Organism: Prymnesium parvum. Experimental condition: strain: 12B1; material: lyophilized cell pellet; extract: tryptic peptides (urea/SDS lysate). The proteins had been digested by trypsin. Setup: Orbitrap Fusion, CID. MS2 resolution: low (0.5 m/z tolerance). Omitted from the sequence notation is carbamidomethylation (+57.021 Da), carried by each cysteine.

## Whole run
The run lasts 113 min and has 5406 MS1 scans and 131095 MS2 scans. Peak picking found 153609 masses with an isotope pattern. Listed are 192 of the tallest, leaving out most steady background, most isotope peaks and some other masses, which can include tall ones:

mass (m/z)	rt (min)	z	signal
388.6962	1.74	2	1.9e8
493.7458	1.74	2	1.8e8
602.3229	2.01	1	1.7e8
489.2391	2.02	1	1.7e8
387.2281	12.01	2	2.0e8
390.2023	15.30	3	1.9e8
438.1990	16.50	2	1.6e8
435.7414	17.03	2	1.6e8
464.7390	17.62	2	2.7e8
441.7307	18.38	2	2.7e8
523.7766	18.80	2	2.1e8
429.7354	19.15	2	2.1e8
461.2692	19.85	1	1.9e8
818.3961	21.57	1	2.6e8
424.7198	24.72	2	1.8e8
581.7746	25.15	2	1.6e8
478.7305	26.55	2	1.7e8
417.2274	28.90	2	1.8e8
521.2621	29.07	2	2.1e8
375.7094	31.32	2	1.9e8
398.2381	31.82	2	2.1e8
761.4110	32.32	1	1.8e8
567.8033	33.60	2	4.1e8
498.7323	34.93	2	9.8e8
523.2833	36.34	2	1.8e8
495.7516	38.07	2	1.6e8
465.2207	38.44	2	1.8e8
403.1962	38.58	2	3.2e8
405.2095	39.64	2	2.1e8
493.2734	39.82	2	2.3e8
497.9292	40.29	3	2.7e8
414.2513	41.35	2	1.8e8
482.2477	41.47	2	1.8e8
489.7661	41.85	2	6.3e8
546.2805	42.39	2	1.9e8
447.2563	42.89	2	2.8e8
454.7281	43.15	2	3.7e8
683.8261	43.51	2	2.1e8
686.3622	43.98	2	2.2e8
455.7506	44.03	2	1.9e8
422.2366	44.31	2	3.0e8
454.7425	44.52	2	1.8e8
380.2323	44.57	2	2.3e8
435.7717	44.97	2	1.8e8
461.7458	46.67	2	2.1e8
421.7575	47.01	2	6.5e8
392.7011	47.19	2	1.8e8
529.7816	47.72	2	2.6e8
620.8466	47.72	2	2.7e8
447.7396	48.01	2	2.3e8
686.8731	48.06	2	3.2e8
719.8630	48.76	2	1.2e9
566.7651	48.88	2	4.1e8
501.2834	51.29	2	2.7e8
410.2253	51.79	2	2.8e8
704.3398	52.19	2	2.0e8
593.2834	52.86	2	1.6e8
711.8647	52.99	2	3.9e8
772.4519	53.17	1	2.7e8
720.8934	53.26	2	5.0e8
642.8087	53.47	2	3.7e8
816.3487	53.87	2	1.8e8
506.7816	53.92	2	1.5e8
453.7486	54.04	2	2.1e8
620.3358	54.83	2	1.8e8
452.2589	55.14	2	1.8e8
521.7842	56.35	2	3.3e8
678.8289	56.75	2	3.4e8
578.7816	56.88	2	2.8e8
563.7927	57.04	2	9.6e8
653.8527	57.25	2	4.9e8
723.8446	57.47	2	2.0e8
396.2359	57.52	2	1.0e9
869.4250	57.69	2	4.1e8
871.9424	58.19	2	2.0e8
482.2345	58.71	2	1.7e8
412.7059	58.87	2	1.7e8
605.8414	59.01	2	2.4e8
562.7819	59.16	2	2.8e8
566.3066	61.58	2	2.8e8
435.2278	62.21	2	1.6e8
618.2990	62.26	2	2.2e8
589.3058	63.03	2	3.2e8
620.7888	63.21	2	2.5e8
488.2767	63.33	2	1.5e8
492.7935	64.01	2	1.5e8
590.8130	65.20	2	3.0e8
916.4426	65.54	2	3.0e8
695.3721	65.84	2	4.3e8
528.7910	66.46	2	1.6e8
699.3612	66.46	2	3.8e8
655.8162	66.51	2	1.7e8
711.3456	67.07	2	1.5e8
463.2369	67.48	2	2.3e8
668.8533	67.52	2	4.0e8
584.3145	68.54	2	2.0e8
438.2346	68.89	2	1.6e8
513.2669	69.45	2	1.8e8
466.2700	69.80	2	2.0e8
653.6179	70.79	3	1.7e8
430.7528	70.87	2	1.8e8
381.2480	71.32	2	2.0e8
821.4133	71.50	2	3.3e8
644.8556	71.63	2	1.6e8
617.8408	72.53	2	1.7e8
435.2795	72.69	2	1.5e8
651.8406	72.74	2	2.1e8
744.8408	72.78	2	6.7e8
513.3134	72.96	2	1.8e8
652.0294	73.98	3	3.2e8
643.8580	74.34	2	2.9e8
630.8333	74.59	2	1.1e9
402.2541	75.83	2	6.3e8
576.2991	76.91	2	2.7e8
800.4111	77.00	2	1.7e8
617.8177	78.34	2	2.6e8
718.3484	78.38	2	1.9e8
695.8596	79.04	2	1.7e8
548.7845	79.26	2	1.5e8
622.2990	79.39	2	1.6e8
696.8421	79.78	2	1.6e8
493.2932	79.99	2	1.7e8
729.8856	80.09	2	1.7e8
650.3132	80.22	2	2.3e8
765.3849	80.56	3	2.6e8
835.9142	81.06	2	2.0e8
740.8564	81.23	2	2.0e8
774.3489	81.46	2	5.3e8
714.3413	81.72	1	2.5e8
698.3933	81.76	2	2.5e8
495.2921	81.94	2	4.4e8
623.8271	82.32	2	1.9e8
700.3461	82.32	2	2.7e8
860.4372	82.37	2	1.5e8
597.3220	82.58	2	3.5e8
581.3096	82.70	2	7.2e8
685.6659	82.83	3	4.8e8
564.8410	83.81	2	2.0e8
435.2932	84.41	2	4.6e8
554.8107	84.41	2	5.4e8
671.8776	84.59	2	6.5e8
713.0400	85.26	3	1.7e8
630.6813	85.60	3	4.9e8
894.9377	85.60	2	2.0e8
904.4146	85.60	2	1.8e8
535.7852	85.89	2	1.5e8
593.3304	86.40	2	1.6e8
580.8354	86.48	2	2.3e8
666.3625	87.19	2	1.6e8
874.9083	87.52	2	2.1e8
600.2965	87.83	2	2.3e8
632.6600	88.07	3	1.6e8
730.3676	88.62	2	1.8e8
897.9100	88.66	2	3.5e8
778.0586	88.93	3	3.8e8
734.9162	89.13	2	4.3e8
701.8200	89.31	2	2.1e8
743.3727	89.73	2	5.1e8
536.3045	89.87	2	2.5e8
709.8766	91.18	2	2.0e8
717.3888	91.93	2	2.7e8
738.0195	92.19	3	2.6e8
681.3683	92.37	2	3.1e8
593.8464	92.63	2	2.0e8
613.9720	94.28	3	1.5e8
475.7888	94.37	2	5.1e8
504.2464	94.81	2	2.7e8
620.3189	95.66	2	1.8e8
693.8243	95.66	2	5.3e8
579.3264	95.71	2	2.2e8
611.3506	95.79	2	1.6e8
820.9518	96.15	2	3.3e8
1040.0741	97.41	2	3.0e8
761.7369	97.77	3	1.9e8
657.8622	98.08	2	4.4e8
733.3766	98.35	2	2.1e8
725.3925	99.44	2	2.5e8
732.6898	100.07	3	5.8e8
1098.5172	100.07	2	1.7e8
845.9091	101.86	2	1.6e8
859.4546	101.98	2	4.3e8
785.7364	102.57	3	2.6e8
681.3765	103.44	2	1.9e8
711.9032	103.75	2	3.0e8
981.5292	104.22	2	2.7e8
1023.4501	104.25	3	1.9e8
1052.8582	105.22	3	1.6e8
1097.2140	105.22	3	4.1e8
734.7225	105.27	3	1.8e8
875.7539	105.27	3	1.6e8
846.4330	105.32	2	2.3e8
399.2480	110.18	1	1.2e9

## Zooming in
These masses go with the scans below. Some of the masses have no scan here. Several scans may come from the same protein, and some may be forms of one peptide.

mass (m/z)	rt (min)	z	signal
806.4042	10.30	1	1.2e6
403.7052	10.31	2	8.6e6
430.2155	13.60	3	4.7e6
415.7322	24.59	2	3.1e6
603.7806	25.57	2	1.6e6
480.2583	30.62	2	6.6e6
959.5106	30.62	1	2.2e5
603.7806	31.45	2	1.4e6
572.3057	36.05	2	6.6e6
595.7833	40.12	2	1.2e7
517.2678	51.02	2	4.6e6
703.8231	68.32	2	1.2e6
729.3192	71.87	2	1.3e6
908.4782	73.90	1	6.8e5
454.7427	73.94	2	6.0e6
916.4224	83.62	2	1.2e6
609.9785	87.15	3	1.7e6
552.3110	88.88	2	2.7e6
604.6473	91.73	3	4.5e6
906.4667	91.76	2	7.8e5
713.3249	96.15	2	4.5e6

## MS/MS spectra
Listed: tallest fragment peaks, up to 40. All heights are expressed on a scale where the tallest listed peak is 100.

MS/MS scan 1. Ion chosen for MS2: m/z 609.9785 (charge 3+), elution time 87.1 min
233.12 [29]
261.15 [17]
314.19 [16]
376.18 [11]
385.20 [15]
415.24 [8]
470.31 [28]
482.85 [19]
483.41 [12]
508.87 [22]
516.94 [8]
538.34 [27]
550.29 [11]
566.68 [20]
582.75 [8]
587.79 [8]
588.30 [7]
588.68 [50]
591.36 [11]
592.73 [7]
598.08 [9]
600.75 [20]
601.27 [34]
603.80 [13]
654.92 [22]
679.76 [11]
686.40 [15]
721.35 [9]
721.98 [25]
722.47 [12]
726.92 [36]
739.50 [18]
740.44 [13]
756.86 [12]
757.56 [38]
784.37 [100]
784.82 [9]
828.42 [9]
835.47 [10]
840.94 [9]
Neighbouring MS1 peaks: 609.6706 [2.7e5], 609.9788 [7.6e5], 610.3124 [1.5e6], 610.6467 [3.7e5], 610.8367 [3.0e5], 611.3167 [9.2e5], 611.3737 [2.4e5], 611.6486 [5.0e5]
Peak assignments: 233.12: a_2; 261.15: b_2; 376.18: b_3; 470.31: y_4; 654.92: y_11²⁺; 679.76: b_12²⁺; 722.47: y_6; 726.92: y_13²⁺; 784.37: y_14²⁺; 835.47: y_7; 840.94: y_15²⁺
Peptide: M(+15.99)LDGSPQTFLHDPILK
Estimated confidence: 99%
Source protein: Zeta-carotene desaturase, chloroplastic/chromoplastic (AB1Y20_017035, A0AB34IC97)

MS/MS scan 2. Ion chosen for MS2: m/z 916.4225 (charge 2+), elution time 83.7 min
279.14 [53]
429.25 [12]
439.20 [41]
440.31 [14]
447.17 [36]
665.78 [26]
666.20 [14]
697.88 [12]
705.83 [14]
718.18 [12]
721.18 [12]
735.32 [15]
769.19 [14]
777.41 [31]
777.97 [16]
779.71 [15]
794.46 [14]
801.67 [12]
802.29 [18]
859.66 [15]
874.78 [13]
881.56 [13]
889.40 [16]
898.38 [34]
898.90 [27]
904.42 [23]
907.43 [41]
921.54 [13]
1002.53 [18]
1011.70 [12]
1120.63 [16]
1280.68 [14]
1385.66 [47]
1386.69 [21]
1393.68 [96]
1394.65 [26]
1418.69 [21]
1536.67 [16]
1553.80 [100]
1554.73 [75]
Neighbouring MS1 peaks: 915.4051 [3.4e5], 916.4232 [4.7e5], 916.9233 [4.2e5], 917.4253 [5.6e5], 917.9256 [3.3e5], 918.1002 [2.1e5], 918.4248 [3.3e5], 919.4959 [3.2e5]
Peak assignments: 279.14: y_2; 429.25: b_4-H2O; 439.20: y_3; 440.31: y_3 13C; 447.17: b_4; 777.41: b_14²⁺; 907.43: p-H2O²⁺; 1002.53: y_8; 1280.68: b_12; 1385.66: y_12; 1386.69: y_12 13C; 1393.68: b_13; 1394.65: b_13 13C; 1536.67: b_14-NH3; 1553.80: b_14; 1554.73: b_14 13C
Peptide: TGQCPATNTVHLLCPY
Estimated confidence: 90%
Source protein: Uncharacterized protein (AB1Y20_015359, A0AB34JY90)

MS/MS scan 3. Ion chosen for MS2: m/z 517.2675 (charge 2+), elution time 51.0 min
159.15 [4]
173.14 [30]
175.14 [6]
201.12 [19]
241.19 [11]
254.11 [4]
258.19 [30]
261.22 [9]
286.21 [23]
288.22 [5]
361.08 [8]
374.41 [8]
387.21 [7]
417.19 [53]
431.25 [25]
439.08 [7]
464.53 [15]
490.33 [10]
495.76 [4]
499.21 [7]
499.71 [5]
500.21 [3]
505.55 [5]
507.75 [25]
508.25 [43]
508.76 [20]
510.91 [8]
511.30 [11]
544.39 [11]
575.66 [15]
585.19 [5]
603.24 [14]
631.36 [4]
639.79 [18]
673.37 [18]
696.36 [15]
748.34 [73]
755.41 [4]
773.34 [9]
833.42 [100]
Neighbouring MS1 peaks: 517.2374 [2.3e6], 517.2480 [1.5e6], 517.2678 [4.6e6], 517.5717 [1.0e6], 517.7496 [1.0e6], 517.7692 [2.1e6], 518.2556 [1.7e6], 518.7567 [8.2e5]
Peak assignments: 173.14: a_2; 201.12: b_2; 261.22: y_2; 361.08: b_3; 374.41: y_3; 417.19: y_7²⁺; 431.25: y_4; 490.33: b_4; 508.25: p-H2O²⁺; 544.39: y_5; 585.19: b_5-H2O; 603.24: b_5; 673.37: y_6; 755.41: b_7-H2O; 773.34: b_7; 833.42: y_7
Peptide: SICEIGLNK
Estimated confidence: 99%
Source protein: Uncharacterized protein (AB1Y20_015359, A0AB34JY90)

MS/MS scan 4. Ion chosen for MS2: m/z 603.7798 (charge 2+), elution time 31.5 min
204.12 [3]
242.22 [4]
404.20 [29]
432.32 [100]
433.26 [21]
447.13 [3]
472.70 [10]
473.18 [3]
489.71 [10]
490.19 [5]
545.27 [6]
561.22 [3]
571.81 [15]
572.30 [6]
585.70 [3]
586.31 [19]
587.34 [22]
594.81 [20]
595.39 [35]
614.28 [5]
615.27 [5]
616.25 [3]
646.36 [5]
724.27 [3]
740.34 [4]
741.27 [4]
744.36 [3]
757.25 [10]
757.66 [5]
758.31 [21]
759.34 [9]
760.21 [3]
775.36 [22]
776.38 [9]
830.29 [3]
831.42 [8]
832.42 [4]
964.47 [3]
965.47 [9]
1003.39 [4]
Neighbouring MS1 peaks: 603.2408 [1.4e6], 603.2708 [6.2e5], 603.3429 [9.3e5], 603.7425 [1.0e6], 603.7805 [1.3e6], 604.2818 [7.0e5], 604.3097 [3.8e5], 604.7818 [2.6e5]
Peak assignments: 204.12: y_2; 432.32: y_4; 433.26: y_4 13C; 447.13: b_4; 545.27: y_5; 561.22: b_5; 594.81: p-H2O²⁺; 646.36: y_6; 757.25: b_7-H2O; 758.31: b_7-NH3; 759.34: b_7-NH3 13C; 775.36: b_7; 776.38: b_7 13C; 1003.39: b_9
Peptide: M(+15.99)GNQNTLPMGK
Estimated confidence: 99%
Source protein: Uncharacterized protein (AB1Y20_015210, A0AB34JX60)

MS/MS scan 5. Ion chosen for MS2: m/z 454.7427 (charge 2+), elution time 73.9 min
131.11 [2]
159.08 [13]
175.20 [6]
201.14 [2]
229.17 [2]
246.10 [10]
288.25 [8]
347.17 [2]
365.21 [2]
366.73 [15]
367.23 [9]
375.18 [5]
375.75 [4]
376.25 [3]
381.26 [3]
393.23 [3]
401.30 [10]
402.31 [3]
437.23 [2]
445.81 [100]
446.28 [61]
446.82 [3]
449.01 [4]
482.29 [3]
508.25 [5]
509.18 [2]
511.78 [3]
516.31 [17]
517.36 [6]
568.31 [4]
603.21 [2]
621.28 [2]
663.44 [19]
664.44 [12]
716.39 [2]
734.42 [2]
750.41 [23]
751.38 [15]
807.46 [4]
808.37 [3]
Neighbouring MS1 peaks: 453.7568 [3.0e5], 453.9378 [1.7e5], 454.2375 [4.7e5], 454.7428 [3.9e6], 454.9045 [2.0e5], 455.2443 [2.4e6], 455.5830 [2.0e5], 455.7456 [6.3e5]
Peak assignments: 131.11: a_2; 159.08: b_2; 175.20: y_1; 246.10: b_3; 288.25: y_2; 365.21: a_4; 366.73: y_6-H2O²⁺; 375.18: b_4-H2O; 375.75: y_6²⁺; 393.23: b_4; 401.30: y_3; 402.31: y_3 13C; 445.81: p-H2O²⁺; 508.25: b_5; 509.18: b_5 13C; 516.31: y_4; 517.36: y_4 13C; 603.21: b_6-H2O; 621.28: b_6; 663.44: y_5; 716.39: b_7-H2O; 734.42: b_7; 750.41: y_6; 751.38: y_6 13C; 807.46: y_7
Peptide: TGSFDLLR
Estimated confidence: 99%
Source protein: Zeta-carotene desaturase, chloroplastic/chromoplastic (AB1Y20_017035, A0AB34IC97)

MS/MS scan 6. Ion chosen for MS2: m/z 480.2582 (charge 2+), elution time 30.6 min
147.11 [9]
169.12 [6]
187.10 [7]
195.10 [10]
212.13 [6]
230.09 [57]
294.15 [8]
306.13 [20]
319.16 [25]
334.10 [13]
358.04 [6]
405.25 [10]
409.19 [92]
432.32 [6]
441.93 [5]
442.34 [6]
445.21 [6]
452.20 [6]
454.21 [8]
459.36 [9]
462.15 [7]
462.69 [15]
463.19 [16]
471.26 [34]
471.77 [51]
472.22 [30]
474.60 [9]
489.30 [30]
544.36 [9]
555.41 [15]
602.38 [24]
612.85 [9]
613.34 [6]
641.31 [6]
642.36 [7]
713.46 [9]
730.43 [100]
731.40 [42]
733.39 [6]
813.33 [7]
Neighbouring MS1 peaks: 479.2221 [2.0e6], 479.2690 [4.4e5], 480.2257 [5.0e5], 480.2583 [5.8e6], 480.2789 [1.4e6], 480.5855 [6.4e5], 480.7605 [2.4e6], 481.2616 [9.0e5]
Peak assignments: 147.11: y_1; 212.13: b_2-H2O; 230.09: b_2; 319.16: y_3; 358.04: b_3; 432.32: y_4; 454.21: b_4-NH3; 489.30: y_5; 602.38: y_6; 613.34: a_6; 641.31: b_6; 713.46: y_7-NH3; 730.43: y_7; 731.40: y_7 13C; 813.33: b_8
Peptide: TQQLGIGDK
Estimated confidence: 99%
Source protein: Zeta-carotene desaturase, chloroplastic/chromoplastic (AB1Y20_017035, A0AB34IC97)

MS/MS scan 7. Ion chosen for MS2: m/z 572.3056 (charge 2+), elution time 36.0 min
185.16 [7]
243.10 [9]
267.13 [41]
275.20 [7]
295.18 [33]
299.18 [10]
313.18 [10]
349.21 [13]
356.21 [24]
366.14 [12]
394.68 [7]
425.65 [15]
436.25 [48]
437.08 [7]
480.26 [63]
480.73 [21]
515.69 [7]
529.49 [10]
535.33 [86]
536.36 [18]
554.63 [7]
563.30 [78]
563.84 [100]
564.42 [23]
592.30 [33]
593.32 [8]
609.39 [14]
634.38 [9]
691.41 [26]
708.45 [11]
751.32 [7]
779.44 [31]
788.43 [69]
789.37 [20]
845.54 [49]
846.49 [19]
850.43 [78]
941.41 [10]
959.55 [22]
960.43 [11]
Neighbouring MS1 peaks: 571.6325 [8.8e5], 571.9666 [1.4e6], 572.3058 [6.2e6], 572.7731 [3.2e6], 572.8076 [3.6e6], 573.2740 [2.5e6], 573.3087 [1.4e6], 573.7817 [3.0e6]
Peak assignments: 185.16: b_2; 299.18: b_3; 349.21: y_3; 356.21: b_4; 394.68: y_8²⁺; 436.25: y_4; 437.08: y_4 13C; 480.26: y_10²⁺; 535.33: y_5; 536.36: y_5 13C; 563.30: p-H2O²⁺; 592.30: b_7-NH3; 593.32: b_7-NH3 13C; 609.39: b_7; 634.38: y_6; 691.41: y_7; 708.45: b_8; 788.43: y_8; 789.37: y_8 13C; 845.54: y_9; 846.49: y_9 13C; 959.55: y_10; 960.43: y_10 13C
Peptide: ALNGPGVVSSSR
Estimated confidence: 99%
Source protein: Zeta-carotene desaturase, chloroplastic/chromoplastic (AB1Y20_017035, A0AB34IC97)

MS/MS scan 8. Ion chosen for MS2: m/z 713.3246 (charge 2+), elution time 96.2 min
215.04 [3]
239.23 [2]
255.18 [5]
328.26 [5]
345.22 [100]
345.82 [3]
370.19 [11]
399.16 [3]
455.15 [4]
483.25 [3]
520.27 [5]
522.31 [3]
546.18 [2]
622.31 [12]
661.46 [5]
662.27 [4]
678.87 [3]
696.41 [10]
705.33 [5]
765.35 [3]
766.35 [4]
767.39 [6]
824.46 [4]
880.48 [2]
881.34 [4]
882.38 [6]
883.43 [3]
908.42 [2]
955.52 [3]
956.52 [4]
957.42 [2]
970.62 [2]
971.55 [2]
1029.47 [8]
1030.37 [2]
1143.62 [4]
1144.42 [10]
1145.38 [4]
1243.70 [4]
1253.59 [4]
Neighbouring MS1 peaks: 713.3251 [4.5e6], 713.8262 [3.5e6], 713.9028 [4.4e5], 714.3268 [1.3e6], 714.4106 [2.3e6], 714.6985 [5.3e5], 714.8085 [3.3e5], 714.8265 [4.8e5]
Peak assignments: 399.16: b_4; 520.27: y_4; 546.18: b_5; 661.46: b_6; 765.35: y_7; 880.48: y_8
Peptide: ALVDFDGGMDMVR
Estimated confidence: 90%
Source protein: Zeta-carotene desaturase, chloroplastic/chromoplastic (AB1Y20_017035, A0AB34IC97)

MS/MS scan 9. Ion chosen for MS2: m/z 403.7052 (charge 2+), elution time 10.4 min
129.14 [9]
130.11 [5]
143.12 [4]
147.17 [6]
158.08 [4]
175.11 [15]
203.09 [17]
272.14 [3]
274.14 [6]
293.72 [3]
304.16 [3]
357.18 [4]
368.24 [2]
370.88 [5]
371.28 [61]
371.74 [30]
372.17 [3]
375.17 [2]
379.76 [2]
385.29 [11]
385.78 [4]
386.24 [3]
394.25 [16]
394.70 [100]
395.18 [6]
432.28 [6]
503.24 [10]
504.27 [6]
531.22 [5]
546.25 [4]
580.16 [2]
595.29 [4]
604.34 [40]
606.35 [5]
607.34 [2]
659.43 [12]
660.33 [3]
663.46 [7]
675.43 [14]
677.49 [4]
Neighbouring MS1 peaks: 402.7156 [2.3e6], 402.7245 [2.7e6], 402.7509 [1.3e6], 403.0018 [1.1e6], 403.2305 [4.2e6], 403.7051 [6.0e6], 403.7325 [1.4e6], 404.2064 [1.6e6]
Peak assignments: 129.14: y_1-H2O; 147.17: y_1; 175.11: a_2; 203.09: b_2; 304.16: b_3; 357.18: b_4-H2O; 375.17: b_4; 394.70: p-H2O²⁺; 432.28: y_4; 503.24: y_5; 604.34: y_6; 660.33: b_7; 675.43: y_7
Peptide: MATAPSTK
Estimated confidence: 85%
Source protein: Uncharacterized protein (AB1Y20_015210, A0AB34JX60)

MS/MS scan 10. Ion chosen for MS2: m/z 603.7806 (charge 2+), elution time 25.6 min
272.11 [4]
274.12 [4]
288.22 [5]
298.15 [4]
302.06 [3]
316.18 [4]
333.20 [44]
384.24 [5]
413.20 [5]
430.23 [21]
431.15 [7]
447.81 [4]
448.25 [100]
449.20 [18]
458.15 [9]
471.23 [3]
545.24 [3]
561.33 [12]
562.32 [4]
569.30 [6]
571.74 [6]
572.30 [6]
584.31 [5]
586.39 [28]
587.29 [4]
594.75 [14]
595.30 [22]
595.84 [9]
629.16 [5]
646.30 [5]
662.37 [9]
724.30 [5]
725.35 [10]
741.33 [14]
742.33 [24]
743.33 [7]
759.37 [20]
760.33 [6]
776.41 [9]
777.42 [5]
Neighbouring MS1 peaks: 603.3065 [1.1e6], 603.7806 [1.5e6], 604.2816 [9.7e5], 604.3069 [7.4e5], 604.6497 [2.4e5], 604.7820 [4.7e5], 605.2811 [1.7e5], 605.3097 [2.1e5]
Peak assignments: 333.20: y_3-H2O; 413.20: b_4-H2O; 430.23: y_4-H2O; 448.25: y_4; 449.20: y_4 13C; 545.24: b_5; 561.33: y_5; 562.32: y_5 13C; 594.75: p-H2O²⁺; 629.16: b_6-NH3; 646.30: b_6; 662.37: y_6; 741.33: b_7-H2O; 742.33: b_7-NH3; 743.33: b_7-NH3 13C; 759.37: b_7; 760.33: b_7 13C; 776.41: y_7; 777.42: y_7 13C
Peptide: MGNQNTLPM(+15.99)GK
Estimated confidence: 90%
Source protein: Uncharacterized protein (AB1Y20_015210, A0AB34JX60)

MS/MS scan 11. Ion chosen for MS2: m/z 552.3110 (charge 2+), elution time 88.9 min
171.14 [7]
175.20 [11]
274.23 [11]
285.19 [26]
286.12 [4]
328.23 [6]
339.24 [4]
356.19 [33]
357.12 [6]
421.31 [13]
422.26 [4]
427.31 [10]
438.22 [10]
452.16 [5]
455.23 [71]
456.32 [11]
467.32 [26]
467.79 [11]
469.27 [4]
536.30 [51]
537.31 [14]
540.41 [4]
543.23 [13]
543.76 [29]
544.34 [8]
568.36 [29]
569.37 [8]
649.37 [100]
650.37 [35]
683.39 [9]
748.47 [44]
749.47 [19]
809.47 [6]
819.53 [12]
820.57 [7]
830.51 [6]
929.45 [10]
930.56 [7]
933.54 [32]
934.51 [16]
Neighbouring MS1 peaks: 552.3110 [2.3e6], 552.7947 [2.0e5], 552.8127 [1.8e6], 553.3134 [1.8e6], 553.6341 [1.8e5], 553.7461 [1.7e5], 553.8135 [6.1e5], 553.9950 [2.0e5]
Peak assignments: 171.14: b_2; 175.20: y_1; 274.23: y_2; 285.19: b_3; 328.23: a_4; 339.24: b_4-NH3; 356.19: b_4; 357.12: b_4 13C; 421.31: y_3; 422.26: y_3 13C; 427.31: a_5; 438.22: b_5-NH3; 455.23: b_5; 456.32: b_5 13C; 467.32: y_8²⁺; 536.30: y_4; 537.31: y_4 13C; 540.41: a_6; 543.23: p-H2O²⁺; 568.36: b_6; 569.37: b_6 13C; 649.37: y_5; 650.37: y_5 13C; 683.39: b_7; 748.47: y_6; 749.47: y_6 13C; 819.53: y_7; 820.57: y_7 13C; 830.51: b_8; 929.45: b_9; 930.56: b_9 13C; 933.54: y_8; 934.51: y_8 13C
Peptide: AVNAVLDFVR
Estimated confidence: 99%
Source protein: 3-hydroxy-3-methylglutaryl coenzyme A reductase (AB1Y20_021027, A0AB34JIG5)

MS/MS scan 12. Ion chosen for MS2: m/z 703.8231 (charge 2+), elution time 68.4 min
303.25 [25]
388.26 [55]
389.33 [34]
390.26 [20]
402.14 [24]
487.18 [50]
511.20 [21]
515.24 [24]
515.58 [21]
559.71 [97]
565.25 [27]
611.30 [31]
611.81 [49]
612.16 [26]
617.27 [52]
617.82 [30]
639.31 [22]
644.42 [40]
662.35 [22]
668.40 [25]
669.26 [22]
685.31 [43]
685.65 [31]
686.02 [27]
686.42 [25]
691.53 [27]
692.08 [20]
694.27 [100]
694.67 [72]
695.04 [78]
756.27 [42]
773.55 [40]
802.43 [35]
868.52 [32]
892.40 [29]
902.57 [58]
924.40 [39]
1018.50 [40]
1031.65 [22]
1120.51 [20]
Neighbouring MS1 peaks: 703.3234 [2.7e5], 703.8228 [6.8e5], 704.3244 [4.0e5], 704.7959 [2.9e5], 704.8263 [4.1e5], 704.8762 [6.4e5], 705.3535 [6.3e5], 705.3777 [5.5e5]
Peak assignments: 303.25: y_2; 402.14: y_3; 487.18: b_4-H2O; 515.24: y_4; 559.71: y_9²⁺; 644.42: y_5; 694.67: p-H2O²⁺; 773.55: y_6; 892.40: b_7; 902.57: y_7; 1031.65: y_8
Peptide: (+42.01)-MDSEEEELVRK
Estimated confidence: 99%
Source protein: 3-hydroxy-3-methylglutaryl coenzyme A reductase (AB1Y20_021027, A0AB34JIG5)

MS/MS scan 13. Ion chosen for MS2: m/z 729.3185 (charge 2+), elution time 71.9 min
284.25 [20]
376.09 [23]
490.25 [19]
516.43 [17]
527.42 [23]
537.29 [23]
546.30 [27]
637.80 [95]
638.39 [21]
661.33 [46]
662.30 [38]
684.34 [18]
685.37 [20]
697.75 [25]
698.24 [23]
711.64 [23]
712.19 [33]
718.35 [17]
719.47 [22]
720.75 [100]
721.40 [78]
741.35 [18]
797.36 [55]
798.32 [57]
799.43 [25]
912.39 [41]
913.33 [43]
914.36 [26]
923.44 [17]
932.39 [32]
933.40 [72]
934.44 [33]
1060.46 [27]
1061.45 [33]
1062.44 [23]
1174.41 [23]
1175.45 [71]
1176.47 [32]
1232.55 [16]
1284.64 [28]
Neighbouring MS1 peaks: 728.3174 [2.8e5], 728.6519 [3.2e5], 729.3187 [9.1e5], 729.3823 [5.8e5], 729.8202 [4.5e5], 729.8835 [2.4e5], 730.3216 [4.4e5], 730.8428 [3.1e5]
Compared with scan 8, this peptide measures about 31.99 Da heavier. Recurring here: scan 8's b_5 and b_6. Shifted by that mass: that scan's y_7 to 797.36, y_8 to 912.39.
Peak assignments: 284.25: b_3; 546.30: b_5; 661.33: b_6; 718.35: b_7; 720.75: p-H2O²⁺; 797.36: y_7; 912.39: y_8; 1174.41: y_10
Peptide: ALVDFDGGM(+15.99)DM(+15.99)VR
Estimated confidence: 90%
Source protein: Zeta-carotene desaturase, chloroplastic/chromoplastic (AB1Y20_017035, A0AB34IC97)

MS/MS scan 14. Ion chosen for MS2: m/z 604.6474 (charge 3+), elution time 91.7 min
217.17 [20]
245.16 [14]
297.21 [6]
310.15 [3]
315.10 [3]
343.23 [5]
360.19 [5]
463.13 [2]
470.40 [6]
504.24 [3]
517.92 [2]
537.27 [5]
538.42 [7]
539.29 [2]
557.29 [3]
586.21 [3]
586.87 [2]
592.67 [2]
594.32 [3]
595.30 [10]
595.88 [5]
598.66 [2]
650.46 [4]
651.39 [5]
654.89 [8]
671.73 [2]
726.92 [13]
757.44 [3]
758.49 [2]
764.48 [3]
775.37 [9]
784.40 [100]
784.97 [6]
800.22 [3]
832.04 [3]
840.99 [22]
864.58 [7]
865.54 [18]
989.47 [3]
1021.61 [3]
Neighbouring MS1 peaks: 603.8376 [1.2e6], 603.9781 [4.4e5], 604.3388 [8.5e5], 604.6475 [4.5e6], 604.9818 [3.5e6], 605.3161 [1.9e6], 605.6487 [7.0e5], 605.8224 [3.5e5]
Relative to scan 1, this peptide measures about 15.99 Da lighter. Recurring here: that scan's y_4, y_11²⁺, y_13²⁺, y_14²⁺ and y_15²⁺. Moved by the same mass: that scan's b_2 to 245.16, b_3 to 360.19.
Peak assignments: 217.17: a_2; 245.16: b_2; 360.19: b_3; 470.40: y_4; 504.24: b_5; 654.89: y_11²⁺; 726.92: y_13²⁺; 775.37: y_14-H2O²⁺; 784.40: y_14²⁺; 840.99: y_15²⁺
Peptide: MLDGSPQTFLHDPILK
Estimated confidence: 90%
Source protein: Zeta-carotene desaturase, chloroplastic/chromoplastic (AB1Y20_017035, A0AB34IC97)

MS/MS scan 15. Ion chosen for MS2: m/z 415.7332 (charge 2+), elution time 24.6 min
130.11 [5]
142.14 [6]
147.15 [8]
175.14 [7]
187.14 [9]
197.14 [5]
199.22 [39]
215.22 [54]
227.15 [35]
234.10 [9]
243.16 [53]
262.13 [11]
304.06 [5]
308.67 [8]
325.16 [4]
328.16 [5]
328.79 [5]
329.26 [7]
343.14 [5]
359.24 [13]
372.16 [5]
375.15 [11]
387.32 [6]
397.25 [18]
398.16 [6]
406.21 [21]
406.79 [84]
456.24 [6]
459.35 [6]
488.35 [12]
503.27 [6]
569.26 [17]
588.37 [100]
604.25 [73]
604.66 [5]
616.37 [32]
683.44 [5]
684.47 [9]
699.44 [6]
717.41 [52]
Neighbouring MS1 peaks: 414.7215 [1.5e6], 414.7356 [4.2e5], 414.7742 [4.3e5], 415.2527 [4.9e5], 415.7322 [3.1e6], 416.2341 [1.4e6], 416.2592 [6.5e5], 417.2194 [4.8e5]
Peak assignments: 130.11: y_1-NH3; 147.15: y_1; 187.14: a_2; 197.14: b_2-H2O; 215.22: b_2; 262.13: y_2; 308.67: y_5²⁺; 328.16: b_3; 375.15: y_3; 406.79: p-H2O²⁺; 456.24: b_4; 503.27: y_4; 569.26: b_5; 616.37: y_5; 684.47: b_6
Peptide: DVLQLDK
Estimated confidence: 80%
Source protein: Cas12f1-like TNB domain-containing protein (AB1Y20_008538, A0AB34IRE7), if the peptide is right

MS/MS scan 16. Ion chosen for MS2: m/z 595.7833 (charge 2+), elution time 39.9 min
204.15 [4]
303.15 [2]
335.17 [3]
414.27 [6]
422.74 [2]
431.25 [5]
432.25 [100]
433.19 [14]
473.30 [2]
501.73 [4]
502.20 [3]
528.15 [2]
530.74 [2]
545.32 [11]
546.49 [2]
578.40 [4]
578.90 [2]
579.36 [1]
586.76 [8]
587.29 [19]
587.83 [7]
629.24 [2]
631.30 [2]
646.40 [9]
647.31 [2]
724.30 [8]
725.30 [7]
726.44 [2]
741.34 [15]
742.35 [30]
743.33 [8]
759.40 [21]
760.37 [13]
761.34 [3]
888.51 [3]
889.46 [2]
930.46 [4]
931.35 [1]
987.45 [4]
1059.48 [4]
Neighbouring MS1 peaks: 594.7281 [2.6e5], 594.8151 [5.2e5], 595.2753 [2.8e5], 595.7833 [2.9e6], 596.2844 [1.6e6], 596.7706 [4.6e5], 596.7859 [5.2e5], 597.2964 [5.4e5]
Compared with scan 4, this peptide measures about 15.99 Da lighter. Shared peaks include that scan's y_2, y_4, y_5 and y_6. Moved by the same mass: scan 4's b_4 to 431.25, b_7 to 759.40, b_9 to 987.45.
Peak assignments: 204.15: y_2; 303.15: b_3; 335.17: y_3; 431.25: b_4; 432.25: y_4; 433.19: y_4 13C; 501.73: y_9²⁺; 545.32: y_5; 546.49: y_5 13C; 586.76: p-H2O²⁺; 629.24: b_6-NH3; 646.40: y_6; 647.31: y_6 13C; 741.34: b_7-H2O; 742.35: b_7-NH3; 743.33: b_7-NH3 13C; 759.40: b_7; 888.51: y_8; 987.45: b_9; 1059.48: y_10
Peptide: MGNQNTLPMGK
Estimated confidence: 99%
Source protein: Uncharacterized protein (AB1Y20_015210, A0AB34JX60)

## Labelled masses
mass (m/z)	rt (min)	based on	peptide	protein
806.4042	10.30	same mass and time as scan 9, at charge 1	MATAPSTK	Uncharacterized protein (A0AB34JX60)
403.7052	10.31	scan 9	MATAPSTK	Uncharacterized protein (A0AB34JX60)
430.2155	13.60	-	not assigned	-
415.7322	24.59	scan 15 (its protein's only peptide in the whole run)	DVLQLDK (uncertain)	Cas12f1-like TNB domain-containing protein (A0AB34IRE7), if the peptide is right (rests on one peptide)
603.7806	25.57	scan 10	MGNQNTLPM(+15.99)GK	Uncharacterized protein (A0AB34JX60)
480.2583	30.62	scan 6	TQQLGIGDK	Zeta-carotene desaturase, chloroplastic/chromoplastic (A0AB34IC97)
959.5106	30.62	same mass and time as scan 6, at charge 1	TQQLGIGDK	Zeta-carotene desaturase, chloroplastic/chromoplastic (A0AB34IC97)
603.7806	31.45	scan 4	M(+15.99)GNQNTLPMGK	Uncharacterized protein (A0AB34JX60)
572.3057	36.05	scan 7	ALNGPGVVSSSR	Zeta-carotene desaturase, chloroplastic/chromoplastic (A0AB34IC97)
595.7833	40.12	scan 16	MGNQNTLPMGK	Uncharacterized protein (A0AB34JX60)
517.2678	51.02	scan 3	SICEIGLNK	Uncharacterized protein (A0AB34JY90)
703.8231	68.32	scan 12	(+42.01)-MDSEEEELVRK	3-hydroxy-3-methylglutaryl coenzyme A reductase (A0AB34JIG5)
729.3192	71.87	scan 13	ALVDFDGGM(+15.99)DM(+15.99)VR	Zeta-carotene desaturase, chloroplastic/chromoplastic (A0AB34IC97)
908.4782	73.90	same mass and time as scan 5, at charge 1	TGSFDLLR	Zeta-carotene desaturase, chloroplastic/chromoplastic (A0AB34IC97)
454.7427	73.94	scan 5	TGSFDLLR	Zeta-carotene desaturase, chloroplastic/chromoplastic (A0AB34IC97)
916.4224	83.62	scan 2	TGQCPATNTVHLLCPY	Uncharacterized protein (A0AB34JY90)
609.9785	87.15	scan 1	M(+15.99)LDGSPQTFLHDPILK	Zeta-carotene desaturase, chloroplastic/chromoplastic (A0AB34IC97)
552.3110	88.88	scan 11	AVNAVLDFVR	3-hydroxy-3-methylglutaryl coenzyme A reductase (A0AB34JIG5)
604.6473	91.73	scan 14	MLDGSPQTFLHDPILK	Zeta-carotene desaturase, chloroplastic/chromoplastic (A0AB34IC97)
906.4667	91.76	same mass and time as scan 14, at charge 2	MLDGSPQTFLHDPILK	Zeta-carotene desaturase, chloroplastic/chromoplastic (A0AB34IC97)
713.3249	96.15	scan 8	ALVDFDGGMDMVR	Zeta-carotene desaturase, chloroplastic/chromoplastic (A0AB34IC97)

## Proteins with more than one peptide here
- Scans 1, 5, 6, 7, 8, 13 and 14: 5 peptides of Zeta-carotene desaturase, chloroplastic/chromoplastic (AB1Y20_017035, A0AB34IC97). These scans cover residues 59-70, 141-148, 185-193, 208-220 and 283-298 of its 569 residues.
- Scans 2 and 3: 2 peptides of Uncharacterized protein (AB1Y20_015359, A0AB34JY90). These scans cover residues 23-38 and 114-122 of its 294 residues.
- Scans 4, 9, 10 and 16: 2 peptides of Uncharacterized protein (AB1Y20_015210, A0AB34JX60). These scans cover residues 173-191 of its 202 residues.
- Scans 11 and 12: 2 peptides of 3-hydroxy-3-methylglutaryl coenzyme A reductase (AB1Y20_021027, A0AB34JIG5). These scans cover residues 1-11 and 202-211 of its 430 residues.